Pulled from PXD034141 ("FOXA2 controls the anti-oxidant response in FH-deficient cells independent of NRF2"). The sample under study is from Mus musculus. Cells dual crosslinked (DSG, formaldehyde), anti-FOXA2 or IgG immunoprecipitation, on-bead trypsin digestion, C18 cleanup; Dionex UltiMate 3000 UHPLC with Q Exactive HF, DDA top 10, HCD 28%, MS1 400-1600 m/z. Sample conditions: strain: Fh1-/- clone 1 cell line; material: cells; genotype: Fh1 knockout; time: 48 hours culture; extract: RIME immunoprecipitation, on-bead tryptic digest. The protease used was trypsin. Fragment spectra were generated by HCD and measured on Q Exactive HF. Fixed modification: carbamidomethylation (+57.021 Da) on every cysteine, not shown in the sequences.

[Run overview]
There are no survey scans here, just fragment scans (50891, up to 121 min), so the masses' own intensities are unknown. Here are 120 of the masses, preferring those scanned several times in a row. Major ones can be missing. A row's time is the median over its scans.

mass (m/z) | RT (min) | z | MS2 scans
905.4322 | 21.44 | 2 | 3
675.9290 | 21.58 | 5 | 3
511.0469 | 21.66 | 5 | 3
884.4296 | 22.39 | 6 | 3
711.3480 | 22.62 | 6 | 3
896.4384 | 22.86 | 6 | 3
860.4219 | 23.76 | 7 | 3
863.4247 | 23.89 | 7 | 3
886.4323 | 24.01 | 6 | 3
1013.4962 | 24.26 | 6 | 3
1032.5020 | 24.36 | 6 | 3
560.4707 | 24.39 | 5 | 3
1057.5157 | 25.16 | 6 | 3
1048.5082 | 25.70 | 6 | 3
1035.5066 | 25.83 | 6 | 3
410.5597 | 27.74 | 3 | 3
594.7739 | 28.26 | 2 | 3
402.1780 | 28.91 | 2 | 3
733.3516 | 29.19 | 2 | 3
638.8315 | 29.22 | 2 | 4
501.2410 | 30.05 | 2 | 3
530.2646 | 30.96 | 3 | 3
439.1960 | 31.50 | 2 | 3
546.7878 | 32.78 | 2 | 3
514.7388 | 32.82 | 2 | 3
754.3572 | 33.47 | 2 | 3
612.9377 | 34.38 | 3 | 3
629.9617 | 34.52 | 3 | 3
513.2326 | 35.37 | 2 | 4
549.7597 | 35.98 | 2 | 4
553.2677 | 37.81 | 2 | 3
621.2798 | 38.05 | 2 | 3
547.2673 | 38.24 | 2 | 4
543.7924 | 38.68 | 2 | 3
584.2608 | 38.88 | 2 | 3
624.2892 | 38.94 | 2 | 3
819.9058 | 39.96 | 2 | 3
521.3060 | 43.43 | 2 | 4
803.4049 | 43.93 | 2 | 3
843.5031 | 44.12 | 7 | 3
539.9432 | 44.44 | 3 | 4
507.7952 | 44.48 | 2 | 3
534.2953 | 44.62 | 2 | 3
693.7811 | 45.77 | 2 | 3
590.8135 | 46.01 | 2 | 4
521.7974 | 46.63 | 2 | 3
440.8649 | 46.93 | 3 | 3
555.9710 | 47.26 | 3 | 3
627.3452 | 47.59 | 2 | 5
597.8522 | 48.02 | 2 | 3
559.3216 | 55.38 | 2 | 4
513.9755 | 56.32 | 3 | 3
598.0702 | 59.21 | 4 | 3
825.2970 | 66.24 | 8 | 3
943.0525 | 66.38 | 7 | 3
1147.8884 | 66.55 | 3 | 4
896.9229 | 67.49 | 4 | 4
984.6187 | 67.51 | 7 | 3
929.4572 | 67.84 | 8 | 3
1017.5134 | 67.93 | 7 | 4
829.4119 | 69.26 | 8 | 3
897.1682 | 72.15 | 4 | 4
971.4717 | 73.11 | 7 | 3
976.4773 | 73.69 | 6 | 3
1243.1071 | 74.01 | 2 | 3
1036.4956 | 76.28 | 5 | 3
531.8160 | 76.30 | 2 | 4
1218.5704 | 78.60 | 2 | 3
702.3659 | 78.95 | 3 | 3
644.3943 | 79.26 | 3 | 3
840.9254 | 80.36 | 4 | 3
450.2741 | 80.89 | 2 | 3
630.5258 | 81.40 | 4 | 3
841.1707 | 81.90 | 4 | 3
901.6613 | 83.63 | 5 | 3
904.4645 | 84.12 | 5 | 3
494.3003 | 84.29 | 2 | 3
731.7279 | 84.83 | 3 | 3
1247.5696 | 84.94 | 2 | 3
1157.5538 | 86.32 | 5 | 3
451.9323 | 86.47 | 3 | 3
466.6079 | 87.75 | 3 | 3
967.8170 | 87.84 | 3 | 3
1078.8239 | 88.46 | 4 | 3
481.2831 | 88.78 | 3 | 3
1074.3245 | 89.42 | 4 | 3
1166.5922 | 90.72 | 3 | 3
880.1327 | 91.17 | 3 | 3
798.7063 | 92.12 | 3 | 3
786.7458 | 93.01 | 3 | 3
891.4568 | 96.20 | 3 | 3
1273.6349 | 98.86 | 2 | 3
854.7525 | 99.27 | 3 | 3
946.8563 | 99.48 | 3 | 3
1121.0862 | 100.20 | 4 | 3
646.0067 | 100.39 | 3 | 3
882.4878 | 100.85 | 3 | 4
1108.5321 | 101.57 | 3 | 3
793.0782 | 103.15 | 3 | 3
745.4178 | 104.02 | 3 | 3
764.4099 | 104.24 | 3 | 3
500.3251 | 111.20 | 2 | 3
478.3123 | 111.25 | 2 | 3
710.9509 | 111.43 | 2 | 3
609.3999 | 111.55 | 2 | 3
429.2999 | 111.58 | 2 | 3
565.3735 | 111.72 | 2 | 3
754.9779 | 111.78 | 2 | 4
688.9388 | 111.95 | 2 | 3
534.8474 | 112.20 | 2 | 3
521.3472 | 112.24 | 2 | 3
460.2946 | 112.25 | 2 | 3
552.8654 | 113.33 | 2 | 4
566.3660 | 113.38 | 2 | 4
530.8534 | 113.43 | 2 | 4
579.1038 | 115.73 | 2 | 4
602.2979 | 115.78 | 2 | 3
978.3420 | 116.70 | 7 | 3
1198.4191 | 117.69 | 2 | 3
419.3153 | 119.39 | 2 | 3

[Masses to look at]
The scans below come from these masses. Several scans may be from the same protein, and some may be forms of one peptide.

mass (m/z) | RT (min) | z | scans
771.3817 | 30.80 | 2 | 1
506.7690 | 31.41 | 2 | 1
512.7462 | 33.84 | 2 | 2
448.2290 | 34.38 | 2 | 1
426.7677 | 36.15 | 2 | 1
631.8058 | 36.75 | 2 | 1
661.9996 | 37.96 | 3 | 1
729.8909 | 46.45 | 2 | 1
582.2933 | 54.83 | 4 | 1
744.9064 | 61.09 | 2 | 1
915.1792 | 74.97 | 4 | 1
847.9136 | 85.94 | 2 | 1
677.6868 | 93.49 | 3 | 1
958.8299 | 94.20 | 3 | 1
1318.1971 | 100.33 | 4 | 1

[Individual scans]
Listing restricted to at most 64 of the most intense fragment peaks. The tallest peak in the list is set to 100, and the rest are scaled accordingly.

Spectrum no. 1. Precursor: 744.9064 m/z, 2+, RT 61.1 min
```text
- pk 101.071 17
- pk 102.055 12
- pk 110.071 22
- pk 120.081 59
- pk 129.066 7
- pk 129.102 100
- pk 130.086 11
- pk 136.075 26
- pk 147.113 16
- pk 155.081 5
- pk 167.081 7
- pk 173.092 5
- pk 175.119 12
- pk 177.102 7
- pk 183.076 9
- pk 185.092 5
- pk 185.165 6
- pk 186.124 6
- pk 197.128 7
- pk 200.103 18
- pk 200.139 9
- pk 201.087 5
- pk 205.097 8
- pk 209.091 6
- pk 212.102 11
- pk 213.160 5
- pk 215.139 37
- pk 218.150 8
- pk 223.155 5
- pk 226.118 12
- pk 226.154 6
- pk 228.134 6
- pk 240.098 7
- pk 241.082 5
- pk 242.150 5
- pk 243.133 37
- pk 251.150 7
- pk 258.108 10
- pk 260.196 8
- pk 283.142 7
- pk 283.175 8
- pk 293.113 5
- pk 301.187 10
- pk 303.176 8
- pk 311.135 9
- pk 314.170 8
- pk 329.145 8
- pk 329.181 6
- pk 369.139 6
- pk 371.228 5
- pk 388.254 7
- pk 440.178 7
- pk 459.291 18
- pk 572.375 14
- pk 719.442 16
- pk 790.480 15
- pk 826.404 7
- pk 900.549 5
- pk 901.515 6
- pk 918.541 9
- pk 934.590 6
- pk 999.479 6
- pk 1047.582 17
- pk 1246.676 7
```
Rank 1: LEAQEQAFLAQLK 99%
Protein: G patch domain-containing protein 4 (Gpatch4, Q3TFK5)
Ion assignments: 101.071 (imm Q); 102.055 (imm E); 120.081 (imm F); 129.102 (y1-H2O); 130.086 (y1-NH3); 147.113 (y1); 215.139 (a2); 243.133 (b2); 260.196 (y2); 311.135 (int EAQ-H2O); 314.170 (b3); 329.145 (int EAQ); 371.228 (y3-NH3); 388.254 (y3); 459.291 (y4); 572.375 (y5); 719.442 (y6); 790.480 (y7); 901.515 (y8-NH3); 918.541 (y8); 1047.582 (y9); 1246.676 (y11)

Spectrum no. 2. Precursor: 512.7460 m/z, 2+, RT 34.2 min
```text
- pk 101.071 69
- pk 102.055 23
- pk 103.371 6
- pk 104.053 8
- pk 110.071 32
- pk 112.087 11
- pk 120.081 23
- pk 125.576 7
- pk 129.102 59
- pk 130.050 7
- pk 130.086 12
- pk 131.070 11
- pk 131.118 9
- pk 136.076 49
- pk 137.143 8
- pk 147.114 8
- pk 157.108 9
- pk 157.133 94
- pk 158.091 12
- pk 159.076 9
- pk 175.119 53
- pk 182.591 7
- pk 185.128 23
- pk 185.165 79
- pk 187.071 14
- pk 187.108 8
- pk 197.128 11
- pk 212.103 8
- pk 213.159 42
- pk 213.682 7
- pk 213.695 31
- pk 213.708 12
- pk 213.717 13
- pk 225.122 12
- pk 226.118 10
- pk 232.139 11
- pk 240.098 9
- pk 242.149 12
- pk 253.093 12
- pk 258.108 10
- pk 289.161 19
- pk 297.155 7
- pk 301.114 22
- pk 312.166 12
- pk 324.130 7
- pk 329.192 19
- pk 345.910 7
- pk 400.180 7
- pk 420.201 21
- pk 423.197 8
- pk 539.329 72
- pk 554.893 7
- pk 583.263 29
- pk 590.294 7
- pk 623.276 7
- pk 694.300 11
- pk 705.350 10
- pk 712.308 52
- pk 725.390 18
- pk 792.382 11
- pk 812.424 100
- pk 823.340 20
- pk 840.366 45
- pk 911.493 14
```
Rank 1: ALQEYMNR 99%
Protein: Centrosomal protein CCDC61 (Ccdc61, Q3UJV1)
Ion assignments: 101.071 (imm Q); 102.055 (imm E); 104.053 (imm M); 112.087 (imm R-NH3); 136.076 (imm Y); 157.108 (y1-H2O); 157.133 (a2); 158.091 (y1-NH3); 175.119 (y1); 185.128 (b2); 289.161 (y2); 420.201 (y3); 583.263 (y4); 694.300 (y5-H2O); 712.308 (y5); 823.340 (y6-NH3); 840.366 (y6)

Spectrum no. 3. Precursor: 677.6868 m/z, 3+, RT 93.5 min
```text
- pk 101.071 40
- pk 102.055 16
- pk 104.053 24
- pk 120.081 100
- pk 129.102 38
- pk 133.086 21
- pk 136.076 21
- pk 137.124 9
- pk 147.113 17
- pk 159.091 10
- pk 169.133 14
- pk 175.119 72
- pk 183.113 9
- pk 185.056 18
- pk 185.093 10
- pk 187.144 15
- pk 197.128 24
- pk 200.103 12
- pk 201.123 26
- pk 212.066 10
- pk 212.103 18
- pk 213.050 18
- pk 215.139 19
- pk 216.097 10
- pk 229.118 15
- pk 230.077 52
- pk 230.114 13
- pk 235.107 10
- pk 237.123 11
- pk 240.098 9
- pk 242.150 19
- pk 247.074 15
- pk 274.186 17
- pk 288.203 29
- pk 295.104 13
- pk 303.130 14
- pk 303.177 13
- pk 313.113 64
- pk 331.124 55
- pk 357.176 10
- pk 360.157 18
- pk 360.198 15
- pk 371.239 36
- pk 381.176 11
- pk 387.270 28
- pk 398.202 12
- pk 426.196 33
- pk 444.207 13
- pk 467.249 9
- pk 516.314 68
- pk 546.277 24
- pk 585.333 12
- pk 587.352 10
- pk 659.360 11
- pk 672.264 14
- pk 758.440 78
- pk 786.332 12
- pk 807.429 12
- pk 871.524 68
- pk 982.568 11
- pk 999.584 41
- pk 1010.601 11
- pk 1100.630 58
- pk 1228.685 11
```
Rank 1: DNTIMDLQTQLK(+114.03)EVLR 90%
Protein: ELKS/Rab6-interacting/CAST family member 1 (Erc1, Q99MI1)
Ion assignments: 101.071 (imm Q); 102.055 (imm E); 104.053 (imm M); 175.119 (y1); 187.144 (int TI-CO); 197.128 (int TI-H2O); 201.123 (int DL-CO); 212.066 (b2-H2O); 212.103 (int QT-H2O); 213.050 (b2-NH3); 215.139 (int TI); 216.097 (int NT); 229.118 (int DL); 230.077 (b2); 230.114 (int QT); 242.150 (int LQ); 247.074 (int MD); 288.203 (y2); 303.130 (a3); 313.113 (b3-H2O); 331.124 (b3); 357.176 (int DLQ); 360.157 (int IMD); 387.270 (y3); 426.196 (b4-H2O); 444.207 (b4); 516.314 (y4); 672.264 (b6-H2O); 758.440 (y5); 786.332 (b7-NH3); 871.524 (y6); 999.584 (y7); 1100.630 (y8); 1228.685 (y9)

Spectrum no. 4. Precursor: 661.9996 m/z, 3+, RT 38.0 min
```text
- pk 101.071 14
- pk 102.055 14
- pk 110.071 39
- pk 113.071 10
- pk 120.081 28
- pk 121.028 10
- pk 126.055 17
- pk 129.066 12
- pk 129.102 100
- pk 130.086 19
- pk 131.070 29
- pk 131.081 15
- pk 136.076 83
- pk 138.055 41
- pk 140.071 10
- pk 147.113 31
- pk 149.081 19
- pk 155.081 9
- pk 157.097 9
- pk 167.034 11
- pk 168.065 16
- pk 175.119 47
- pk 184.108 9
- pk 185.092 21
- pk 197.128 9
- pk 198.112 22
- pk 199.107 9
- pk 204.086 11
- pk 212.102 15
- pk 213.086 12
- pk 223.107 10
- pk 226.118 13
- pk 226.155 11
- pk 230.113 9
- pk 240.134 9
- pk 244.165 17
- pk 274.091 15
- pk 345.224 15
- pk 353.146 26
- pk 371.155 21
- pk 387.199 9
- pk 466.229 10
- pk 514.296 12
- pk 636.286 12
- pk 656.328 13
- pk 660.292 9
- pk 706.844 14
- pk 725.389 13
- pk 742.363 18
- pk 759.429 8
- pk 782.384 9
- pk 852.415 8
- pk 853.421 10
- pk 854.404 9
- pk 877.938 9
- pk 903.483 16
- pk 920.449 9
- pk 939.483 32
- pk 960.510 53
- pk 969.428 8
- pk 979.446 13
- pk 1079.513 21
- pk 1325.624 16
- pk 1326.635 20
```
Rank 1: QTGTLAGGGGSHGGSAELSALR 90%
Protein: Angiomotin-like protein 2 (Amotl2, Q8K371)
Ion assignments: 101.071 (a1); 102.055 (imm E); 110.071 (imm H); 175.119 (y1); 212.102 (b2-H2O); 213.086 (b2-NH3); 230.113 (b2); 371.155 (b4-NH3); 656.328 (prec-NH3+++); 706.844 (y16++); 742.363 (y17++); 759.429 (y7); 782.384 (b10-H2O); 877.938 (y20++); 903.483 (y9); 960.510 (y10)

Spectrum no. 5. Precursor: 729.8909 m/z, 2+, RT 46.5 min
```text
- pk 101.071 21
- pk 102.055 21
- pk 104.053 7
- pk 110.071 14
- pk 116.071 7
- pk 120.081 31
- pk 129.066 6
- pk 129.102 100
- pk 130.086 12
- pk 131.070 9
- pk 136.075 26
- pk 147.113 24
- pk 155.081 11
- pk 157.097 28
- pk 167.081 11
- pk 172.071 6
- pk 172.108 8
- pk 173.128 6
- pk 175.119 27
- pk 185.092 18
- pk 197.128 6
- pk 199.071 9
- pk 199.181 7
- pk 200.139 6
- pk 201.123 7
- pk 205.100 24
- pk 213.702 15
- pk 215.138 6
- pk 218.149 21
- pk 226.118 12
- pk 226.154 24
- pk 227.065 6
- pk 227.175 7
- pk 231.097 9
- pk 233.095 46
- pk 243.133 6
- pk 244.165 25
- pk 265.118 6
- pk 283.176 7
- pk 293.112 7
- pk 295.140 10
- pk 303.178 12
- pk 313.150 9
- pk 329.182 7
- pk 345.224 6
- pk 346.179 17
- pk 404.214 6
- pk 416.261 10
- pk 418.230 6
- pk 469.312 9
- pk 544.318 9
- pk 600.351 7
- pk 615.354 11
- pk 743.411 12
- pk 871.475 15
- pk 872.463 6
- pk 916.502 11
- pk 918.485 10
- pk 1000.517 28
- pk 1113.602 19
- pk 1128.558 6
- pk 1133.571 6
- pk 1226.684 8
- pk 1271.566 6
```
Rank 1: TMILEQQAQLQR 99%
Protein: Centrosomal protein CEP57L1 (Cep57l1, Q8VDS7)
Ion assignments: 101.071 (imm Q); 102.055 (imm E); 104.053 (imm M); 175.119 (y1); 205.100 (a2); 233.095 (b2); 303.178 (y2); 346.179 (b3); 416.261 (y3); 544.318 (y4); 615.354 (y5); 743.411 (y6); 871.475 (y7); 1000.517 (y8); 1113.602 (y9); 1226.684 (y10)

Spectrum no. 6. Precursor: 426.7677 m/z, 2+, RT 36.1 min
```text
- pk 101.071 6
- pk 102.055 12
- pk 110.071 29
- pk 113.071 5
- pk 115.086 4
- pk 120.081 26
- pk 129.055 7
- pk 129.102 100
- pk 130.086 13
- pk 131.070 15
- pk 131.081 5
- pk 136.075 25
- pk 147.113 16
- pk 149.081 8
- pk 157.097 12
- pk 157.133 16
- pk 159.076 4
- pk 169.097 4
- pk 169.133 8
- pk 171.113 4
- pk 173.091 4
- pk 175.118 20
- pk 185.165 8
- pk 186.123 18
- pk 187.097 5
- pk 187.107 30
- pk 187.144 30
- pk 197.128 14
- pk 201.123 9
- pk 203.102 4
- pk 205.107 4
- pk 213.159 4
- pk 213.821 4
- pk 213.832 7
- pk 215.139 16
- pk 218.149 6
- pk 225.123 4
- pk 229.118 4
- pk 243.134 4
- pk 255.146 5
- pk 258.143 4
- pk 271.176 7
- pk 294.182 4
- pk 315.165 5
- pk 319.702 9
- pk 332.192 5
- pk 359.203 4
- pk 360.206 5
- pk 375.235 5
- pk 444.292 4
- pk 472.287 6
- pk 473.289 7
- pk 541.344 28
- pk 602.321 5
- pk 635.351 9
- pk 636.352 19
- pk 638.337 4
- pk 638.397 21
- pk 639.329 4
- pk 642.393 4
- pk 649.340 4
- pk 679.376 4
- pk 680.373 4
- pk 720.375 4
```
Rank 1: TLPPVAVR 98%
Protein: Centrosomal protein CCDC61 (Ccdc61, Q3UJV1)
Ion assignments: 175.118 (y1); 187.144 (a2); 197.128 (b2-H2O); 215.139 (b2); 271.176 (y5++); 294.182 (b3-H2O); 319.702 (y6++); 444.292 (y4); 541.344 (y5); 638.397 (y6)

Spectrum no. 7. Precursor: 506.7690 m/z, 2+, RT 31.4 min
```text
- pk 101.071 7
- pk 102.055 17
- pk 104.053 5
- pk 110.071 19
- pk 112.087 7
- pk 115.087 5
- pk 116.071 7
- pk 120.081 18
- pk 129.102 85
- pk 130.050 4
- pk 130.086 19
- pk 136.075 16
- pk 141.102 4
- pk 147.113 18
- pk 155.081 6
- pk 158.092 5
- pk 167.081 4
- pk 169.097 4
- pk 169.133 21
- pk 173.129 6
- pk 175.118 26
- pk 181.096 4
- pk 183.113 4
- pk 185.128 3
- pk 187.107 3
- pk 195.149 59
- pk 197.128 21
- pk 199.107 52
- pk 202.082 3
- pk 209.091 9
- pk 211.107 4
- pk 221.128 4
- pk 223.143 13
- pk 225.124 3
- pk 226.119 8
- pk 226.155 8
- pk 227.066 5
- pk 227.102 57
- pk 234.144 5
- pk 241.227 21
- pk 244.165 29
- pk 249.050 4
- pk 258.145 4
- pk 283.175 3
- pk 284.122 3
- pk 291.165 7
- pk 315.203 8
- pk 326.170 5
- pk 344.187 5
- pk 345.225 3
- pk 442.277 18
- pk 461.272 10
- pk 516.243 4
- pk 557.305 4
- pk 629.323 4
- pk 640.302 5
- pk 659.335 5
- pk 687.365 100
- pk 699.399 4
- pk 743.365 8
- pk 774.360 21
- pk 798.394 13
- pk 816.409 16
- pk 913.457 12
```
Rank 1: VPEPEGLGSK 99%
Protein: Isoform PLEC-1A of Plectin (Plec, Q9QXS1-3)
Ion assignments: 102.055 (imm E); 129.102 (y1-H2O); 130.086 (y1-NH3); 147.113 (y1); 169.133 (a2); 197.128 (b2); 234.144 (y2); 258.145 (int LGS); 284.122 (int PEG); 291.165 (y3); 326.170 (b3); 344.187 (y7++); 461.272 (y5); 687.365 (y7); 798.394 (y8-H2O); 816.409 (y8); 913.457 (y9)

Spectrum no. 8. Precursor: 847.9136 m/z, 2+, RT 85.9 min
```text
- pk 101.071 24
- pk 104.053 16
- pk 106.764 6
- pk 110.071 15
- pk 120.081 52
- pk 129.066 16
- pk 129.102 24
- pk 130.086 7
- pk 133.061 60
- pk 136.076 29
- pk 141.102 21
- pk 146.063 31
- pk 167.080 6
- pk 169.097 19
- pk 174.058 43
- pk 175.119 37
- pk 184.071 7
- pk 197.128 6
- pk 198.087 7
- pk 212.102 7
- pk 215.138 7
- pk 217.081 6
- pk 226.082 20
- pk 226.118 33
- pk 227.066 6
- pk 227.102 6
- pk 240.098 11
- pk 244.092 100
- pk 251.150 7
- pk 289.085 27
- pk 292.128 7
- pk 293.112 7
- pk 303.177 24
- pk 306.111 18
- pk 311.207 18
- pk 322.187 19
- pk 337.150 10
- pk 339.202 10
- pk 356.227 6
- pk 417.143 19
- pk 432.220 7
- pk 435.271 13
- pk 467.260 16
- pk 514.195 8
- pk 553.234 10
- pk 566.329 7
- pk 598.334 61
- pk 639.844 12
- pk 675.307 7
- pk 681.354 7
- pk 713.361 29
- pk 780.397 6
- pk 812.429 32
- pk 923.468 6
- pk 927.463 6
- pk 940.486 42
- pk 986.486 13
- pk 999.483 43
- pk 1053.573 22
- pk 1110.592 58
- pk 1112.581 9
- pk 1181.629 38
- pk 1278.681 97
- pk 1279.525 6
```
Rank 1: (+42.01)-MDQPAGLQVDYIFR 99%
Protein: Centrosomal protein CCDC61 (Ccdc61, Q3UJV1)
Ion assignments: 101.071 (imm Q); 104.053 (imm M); 120.081 (imm F); 129.066 (int AG); 136.076 (imm Y); 141.102 (int PA-CO); 146.063 (a1); 169.097 (int PA); 174.058 (b1); 175.119 (y1); 226.118 (int QP); 244.092 (int DQ); 289.085 (b2); 322.187 (y2); 339.202 (int PAGL); 417.143 (b3); 435.271 (y3); 467.260 (int PAGLQ); 514.195 (b4); 566.329 (int PAGLQV); 598.334 (y4); 639.844 (y11++); 713.361 (y5); 812.429 (y6); 923.468 (y7-NH3); 940.486 (y7); 1053.573 (y8); 1110.592 (y9); 1181.629 (y10); 1278.681 (y11)

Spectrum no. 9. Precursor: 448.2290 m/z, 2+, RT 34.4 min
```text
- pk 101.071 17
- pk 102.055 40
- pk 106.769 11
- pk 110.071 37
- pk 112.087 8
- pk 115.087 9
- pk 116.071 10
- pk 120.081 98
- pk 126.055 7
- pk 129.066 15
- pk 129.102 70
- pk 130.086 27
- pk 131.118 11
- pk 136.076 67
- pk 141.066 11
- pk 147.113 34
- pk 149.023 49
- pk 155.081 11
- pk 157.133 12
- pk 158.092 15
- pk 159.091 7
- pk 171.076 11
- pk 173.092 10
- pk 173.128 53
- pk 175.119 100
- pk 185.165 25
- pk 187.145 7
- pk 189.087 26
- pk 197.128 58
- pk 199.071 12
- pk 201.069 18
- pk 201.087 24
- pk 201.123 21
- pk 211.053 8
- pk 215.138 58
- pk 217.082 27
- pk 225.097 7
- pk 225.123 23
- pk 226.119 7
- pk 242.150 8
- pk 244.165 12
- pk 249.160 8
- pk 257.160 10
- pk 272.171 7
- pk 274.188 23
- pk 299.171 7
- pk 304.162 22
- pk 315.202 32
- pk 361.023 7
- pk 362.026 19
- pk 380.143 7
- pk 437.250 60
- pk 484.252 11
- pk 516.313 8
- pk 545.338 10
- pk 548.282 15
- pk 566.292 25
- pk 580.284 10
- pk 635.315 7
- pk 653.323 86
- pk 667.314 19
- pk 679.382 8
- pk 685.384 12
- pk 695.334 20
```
Rank 1: ELSEYVR 90%; SEYLEVR 5%
Protein: eIF5-mimic protein 2 (Bzw1, Q9CQC6)
Ion assignments, assuming the first: 102.055 (a1); 112.087 (imm R-NH3); 136.076 (imm Y); 158.092 (y1-NH3); 175.119 (y1); 215.138 (a2); 225.123 (b2-H2O); 257.160 (y2-NH3); 274.188 (y2); 380.143 (int SEY); 437.250 (y3); 548.282 (y4-H2O); 566.292 (y4); 635.315 (y5-H2O); 653.323 (y5)

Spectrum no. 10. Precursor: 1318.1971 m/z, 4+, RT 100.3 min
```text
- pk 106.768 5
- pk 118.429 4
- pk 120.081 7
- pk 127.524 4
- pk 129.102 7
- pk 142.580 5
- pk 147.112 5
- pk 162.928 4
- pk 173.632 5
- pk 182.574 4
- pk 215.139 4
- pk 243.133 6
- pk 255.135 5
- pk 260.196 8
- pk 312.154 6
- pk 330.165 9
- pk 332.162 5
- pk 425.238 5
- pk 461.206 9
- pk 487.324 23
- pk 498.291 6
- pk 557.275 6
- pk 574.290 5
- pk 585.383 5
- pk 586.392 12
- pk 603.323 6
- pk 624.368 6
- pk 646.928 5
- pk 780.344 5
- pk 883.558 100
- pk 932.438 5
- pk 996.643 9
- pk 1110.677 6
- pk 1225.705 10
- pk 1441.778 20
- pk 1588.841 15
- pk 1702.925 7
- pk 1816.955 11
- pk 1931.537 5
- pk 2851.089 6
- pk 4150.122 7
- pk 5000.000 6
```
Rank 1: unidentified

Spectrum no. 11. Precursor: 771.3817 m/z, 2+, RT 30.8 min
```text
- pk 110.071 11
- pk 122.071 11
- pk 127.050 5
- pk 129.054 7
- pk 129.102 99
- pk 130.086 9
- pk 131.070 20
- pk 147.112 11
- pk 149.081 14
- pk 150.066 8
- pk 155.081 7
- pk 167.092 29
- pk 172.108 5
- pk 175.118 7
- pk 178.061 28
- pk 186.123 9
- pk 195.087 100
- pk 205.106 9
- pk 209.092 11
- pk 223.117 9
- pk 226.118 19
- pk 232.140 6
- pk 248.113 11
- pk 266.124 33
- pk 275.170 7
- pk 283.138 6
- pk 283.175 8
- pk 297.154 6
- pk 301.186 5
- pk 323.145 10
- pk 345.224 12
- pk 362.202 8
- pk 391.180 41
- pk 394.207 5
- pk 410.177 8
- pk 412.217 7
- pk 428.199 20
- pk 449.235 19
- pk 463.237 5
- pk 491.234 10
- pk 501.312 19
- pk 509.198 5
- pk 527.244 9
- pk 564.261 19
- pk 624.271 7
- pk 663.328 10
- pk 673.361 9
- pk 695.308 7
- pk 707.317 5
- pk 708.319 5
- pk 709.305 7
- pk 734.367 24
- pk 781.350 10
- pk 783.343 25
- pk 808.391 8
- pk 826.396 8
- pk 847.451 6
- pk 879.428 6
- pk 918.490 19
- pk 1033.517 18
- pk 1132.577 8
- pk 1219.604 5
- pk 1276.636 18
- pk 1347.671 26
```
Rank 1: GHAGSVDAIAVDSSGAK 99%
Protein: Ribosome biogenesis protein WDR12 (Wdr12, Q9JJA4)
Ion assignments: 110.071 (imm H); 129.102 (y1-H2O); 130.086 (y1-NH3); 147.112 (y1); 167.092 (a2); 195.087 (b2); 248.113 (b3-H2O); 266.124 (b3); 275.170 (y3); 323.145 (b4); 362.202 (y4); 410.177 (b5); 449.235 (y5); 491.234 (b6-H2O); 564.261 (y6); 624.271 (b7); 663.328 (y7); 695.308 (b8); 734.367 (y8); 808.391 (b9); 847.451 (y9); 879.428 (b10); 918.490 (y10); 1033.517 (y11); 1132.577 (y12); 1219.604 (y13); 1276.636 (y14); 1347.671 (y15)

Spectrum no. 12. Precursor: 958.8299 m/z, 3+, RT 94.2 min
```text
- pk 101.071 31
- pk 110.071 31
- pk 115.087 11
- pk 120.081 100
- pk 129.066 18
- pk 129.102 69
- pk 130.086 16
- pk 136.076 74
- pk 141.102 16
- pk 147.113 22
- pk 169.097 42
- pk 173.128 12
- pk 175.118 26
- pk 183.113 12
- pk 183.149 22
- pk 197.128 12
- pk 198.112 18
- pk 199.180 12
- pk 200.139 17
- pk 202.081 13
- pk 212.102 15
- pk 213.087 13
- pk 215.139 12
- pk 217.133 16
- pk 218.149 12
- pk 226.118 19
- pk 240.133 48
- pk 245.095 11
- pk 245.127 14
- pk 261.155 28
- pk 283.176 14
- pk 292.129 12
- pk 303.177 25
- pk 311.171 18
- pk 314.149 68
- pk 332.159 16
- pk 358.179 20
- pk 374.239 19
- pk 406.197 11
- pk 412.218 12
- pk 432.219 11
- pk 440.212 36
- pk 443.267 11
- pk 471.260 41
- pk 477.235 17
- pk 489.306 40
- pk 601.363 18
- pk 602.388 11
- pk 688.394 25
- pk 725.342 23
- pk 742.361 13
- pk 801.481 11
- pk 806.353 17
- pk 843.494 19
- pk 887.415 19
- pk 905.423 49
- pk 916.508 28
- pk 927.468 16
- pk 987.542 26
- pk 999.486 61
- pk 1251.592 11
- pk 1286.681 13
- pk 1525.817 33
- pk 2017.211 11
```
Rank 1: K(+114.03)YAVDDVPFSIPAAAEVADLSNIINK 90%
Protein: Ribosome biogenesis protein WDR12 (Wdr12, Q9JJA4)
Ion assignments: 120.081 (imm F); 129.102 (y1-H2O); 130.086 (y1-NH3); 136.076 (imm Y); 147.113 (y1); 215.139 (a1); 240.133 (int PAA); 261.155 (y2); 311.171 (int PAAA); 314.149 (int PFS-H2O); 332.159 (int PFS); 374.239 (y3); 406.197 (b2); 440.212 (int PAAAE); 477.235 (b3); 601.363 (y5); 688.394 (y6); 801.481 (y7); 806.353 (b6); 887.415 (b7-H2O); 905.423 (b7); 916.508 (y8); 987.542 (y9); 1286.681 (y12); 1525.817 (y15)

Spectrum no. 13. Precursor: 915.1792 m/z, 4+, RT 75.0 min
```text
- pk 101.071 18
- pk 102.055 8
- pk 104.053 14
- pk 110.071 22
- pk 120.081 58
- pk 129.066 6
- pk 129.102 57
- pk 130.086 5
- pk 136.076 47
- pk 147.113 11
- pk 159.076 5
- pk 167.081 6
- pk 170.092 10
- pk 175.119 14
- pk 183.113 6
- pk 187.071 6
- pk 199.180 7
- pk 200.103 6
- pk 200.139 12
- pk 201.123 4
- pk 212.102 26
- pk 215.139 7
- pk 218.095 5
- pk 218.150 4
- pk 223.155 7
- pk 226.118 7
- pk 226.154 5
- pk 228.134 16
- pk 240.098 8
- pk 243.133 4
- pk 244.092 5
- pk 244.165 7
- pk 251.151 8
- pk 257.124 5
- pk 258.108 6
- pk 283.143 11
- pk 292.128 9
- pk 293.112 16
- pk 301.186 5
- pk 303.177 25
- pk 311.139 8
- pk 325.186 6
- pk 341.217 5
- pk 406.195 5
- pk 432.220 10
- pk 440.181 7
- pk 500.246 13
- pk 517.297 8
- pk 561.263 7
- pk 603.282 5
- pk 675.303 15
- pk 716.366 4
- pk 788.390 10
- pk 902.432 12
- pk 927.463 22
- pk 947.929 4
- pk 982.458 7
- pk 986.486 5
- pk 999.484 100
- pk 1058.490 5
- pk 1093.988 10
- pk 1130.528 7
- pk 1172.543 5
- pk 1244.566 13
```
Rank 1: not identified

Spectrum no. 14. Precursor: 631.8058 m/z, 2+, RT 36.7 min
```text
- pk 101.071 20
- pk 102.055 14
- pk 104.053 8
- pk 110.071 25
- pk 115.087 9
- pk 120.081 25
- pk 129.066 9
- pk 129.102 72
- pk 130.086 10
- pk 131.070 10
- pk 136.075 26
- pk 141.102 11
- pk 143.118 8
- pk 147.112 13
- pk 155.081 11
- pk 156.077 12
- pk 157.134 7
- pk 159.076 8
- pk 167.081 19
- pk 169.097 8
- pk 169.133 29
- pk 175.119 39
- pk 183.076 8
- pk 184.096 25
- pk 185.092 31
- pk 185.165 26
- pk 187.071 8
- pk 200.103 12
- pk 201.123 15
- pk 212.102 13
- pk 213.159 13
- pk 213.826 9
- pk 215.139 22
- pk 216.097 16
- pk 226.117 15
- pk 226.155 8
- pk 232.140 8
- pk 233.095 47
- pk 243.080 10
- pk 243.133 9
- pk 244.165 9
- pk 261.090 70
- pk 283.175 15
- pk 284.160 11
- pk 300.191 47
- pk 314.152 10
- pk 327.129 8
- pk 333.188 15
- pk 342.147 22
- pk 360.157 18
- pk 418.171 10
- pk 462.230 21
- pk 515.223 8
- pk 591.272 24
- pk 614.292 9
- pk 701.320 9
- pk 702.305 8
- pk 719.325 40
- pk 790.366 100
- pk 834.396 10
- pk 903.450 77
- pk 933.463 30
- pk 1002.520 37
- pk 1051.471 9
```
Rank 1: EMVLAQEESAR 99%
Protein: ELKS/Rab6-interacting/CAST family member 1 (Erc1, Q99MI1)
Ion assignments: 101.071 (imm Q); 102.055 (a1); 104.053 (imm M); 159.076 (int SA); 175.119 (y1); 185.165 (int VL-CO); 200.103 (int AQ); 213.159 (int VL); 233.095 (a2); 243.080 (b2-H2O); 261.090 (b2); 333.188 (y3); 342.147 (b3-H2O); 360.157 (b3); 462.230 (y4); 591.272 (y5); 701.320 (y6-H2O); 702.305 (y6-NH3); 719.325 (y6); 790.366 (y7); 903.450 (y8); 1002.520 (y9)

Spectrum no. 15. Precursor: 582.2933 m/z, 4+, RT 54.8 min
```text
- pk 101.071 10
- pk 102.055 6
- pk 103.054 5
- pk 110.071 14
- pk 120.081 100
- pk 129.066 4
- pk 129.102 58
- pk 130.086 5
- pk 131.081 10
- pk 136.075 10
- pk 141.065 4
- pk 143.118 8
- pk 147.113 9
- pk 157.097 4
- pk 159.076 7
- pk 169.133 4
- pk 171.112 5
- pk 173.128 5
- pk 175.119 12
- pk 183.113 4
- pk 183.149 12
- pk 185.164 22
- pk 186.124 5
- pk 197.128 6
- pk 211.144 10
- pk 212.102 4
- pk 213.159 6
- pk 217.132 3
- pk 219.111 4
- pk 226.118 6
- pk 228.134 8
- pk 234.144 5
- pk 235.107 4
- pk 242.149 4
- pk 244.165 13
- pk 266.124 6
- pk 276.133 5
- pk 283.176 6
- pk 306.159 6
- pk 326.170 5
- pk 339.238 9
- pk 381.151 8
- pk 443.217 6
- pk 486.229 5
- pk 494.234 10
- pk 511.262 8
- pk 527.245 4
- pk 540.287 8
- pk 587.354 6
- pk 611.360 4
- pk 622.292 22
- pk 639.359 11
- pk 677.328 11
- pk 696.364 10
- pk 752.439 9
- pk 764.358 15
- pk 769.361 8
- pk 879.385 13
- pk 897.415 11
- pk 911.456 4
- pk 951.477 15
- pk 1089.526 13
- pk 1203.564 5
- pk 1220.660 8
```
Rank 1: HQDLQFAGILNPLDSPHHMR 99%
Protein: 28S rRNA (uridine-N(3))-methyltransferase (Spout1, Q3UHX9)
Ion assignments: 101.071 (imm Q); 110.071 (imm H); 120.081 (imm F); 129.066 (int AG); 143.118 (int GI-CO); 171.112 (int GI); 175.119 (y1); 183.149 (int PL-CO); 211.144 (int PL); 212.102 (int NP); 219.111 (int FA); 228.134 (int LN); 242.149 (int LQ); 266.124 (b2); 276.133 (int QF); 306.159 (y2); 326.170 (int PLD); 381.151 (b3); 443.217 (y3); 494.234 (b4); 622.292 (b5); 677.328 (y5); 764.358 (y6); 769.361 (b6); 879.385 (y7); 897.415 (b8); 1089.526 (y9); 1203.564 (y10)
Another precursor seems to contribute: ARPNTVIFQEPFVPK/3 at m/z 581.66, with 147.113 (y1); 244.165 (y2); 540.287 (b5); 587.354 (y5); 639.359 (b6); 752.439 (b7)

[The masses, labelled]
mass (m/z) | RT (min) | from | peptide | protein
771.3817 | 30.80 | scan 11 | GHAGSVDAIAVDSSGAK | Wdr12
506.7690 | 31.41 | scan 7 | VPEPEGLGSK | Plec
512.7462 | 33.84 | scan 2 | ALQEYMNR | Ccdc61
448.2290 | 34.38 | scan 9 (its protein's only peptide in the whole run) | ELSEYVR | Bzw1 (rests on one peptide)
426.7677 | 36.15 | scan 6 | TLPPVAVR | Ccdc61
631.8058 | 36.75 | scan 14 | EMVLAQEESAR | Erc1
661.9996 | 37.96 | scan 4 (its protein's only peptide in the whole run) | QTGTLAGGGGSHGGSAELSALR | Amotl2 (rests on one peptide)
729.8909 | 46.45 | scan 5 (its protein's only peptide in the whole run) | TMILEQQAQLQR | Cep57l1 (rests on one peptide)
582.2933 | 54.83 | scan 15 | HQDLQFAGILNPLDSPHHMR | Spout1
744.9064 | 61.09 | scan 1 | LEAQEQAFLAQLK | Gpatch4
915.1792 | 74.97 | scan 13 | unknown | -
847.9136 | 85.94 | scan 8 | (+42.01)-MDQPAGLQVDYIFR | Ccdc61
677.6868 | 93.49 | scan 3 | DNTIMDLQTQLK(+114.03)EVLR | Erc1
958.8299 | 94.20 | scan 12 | K(+114.03)YAVDDVPFSIPAAAEVADLSNIINK | Wdr12
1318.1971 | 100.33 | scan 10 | unknown | -

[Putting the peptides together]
- Scans 2, 6 and 8: 3 peptides of Centrosomal protein CCDC61 (Ccdc61, Q3UJV1). These scans cover residues 1-14, 283-290 and 499-506 of its 511 residues.
- Scans 3 and 14: 2 peptides of ELKS/Rab6-interacting/CAST family member 1 (Erc1, Q99MI1). These scans cover residues 148-163 and 861-871 of its 1120 residues.
- Scans 11 and 12: 2 peptides of Ribosome biogenesis protein WDR12 (Wdr12, Q9JJA4). These scans cover residues 14-39 and 187-203 of its 423 residues.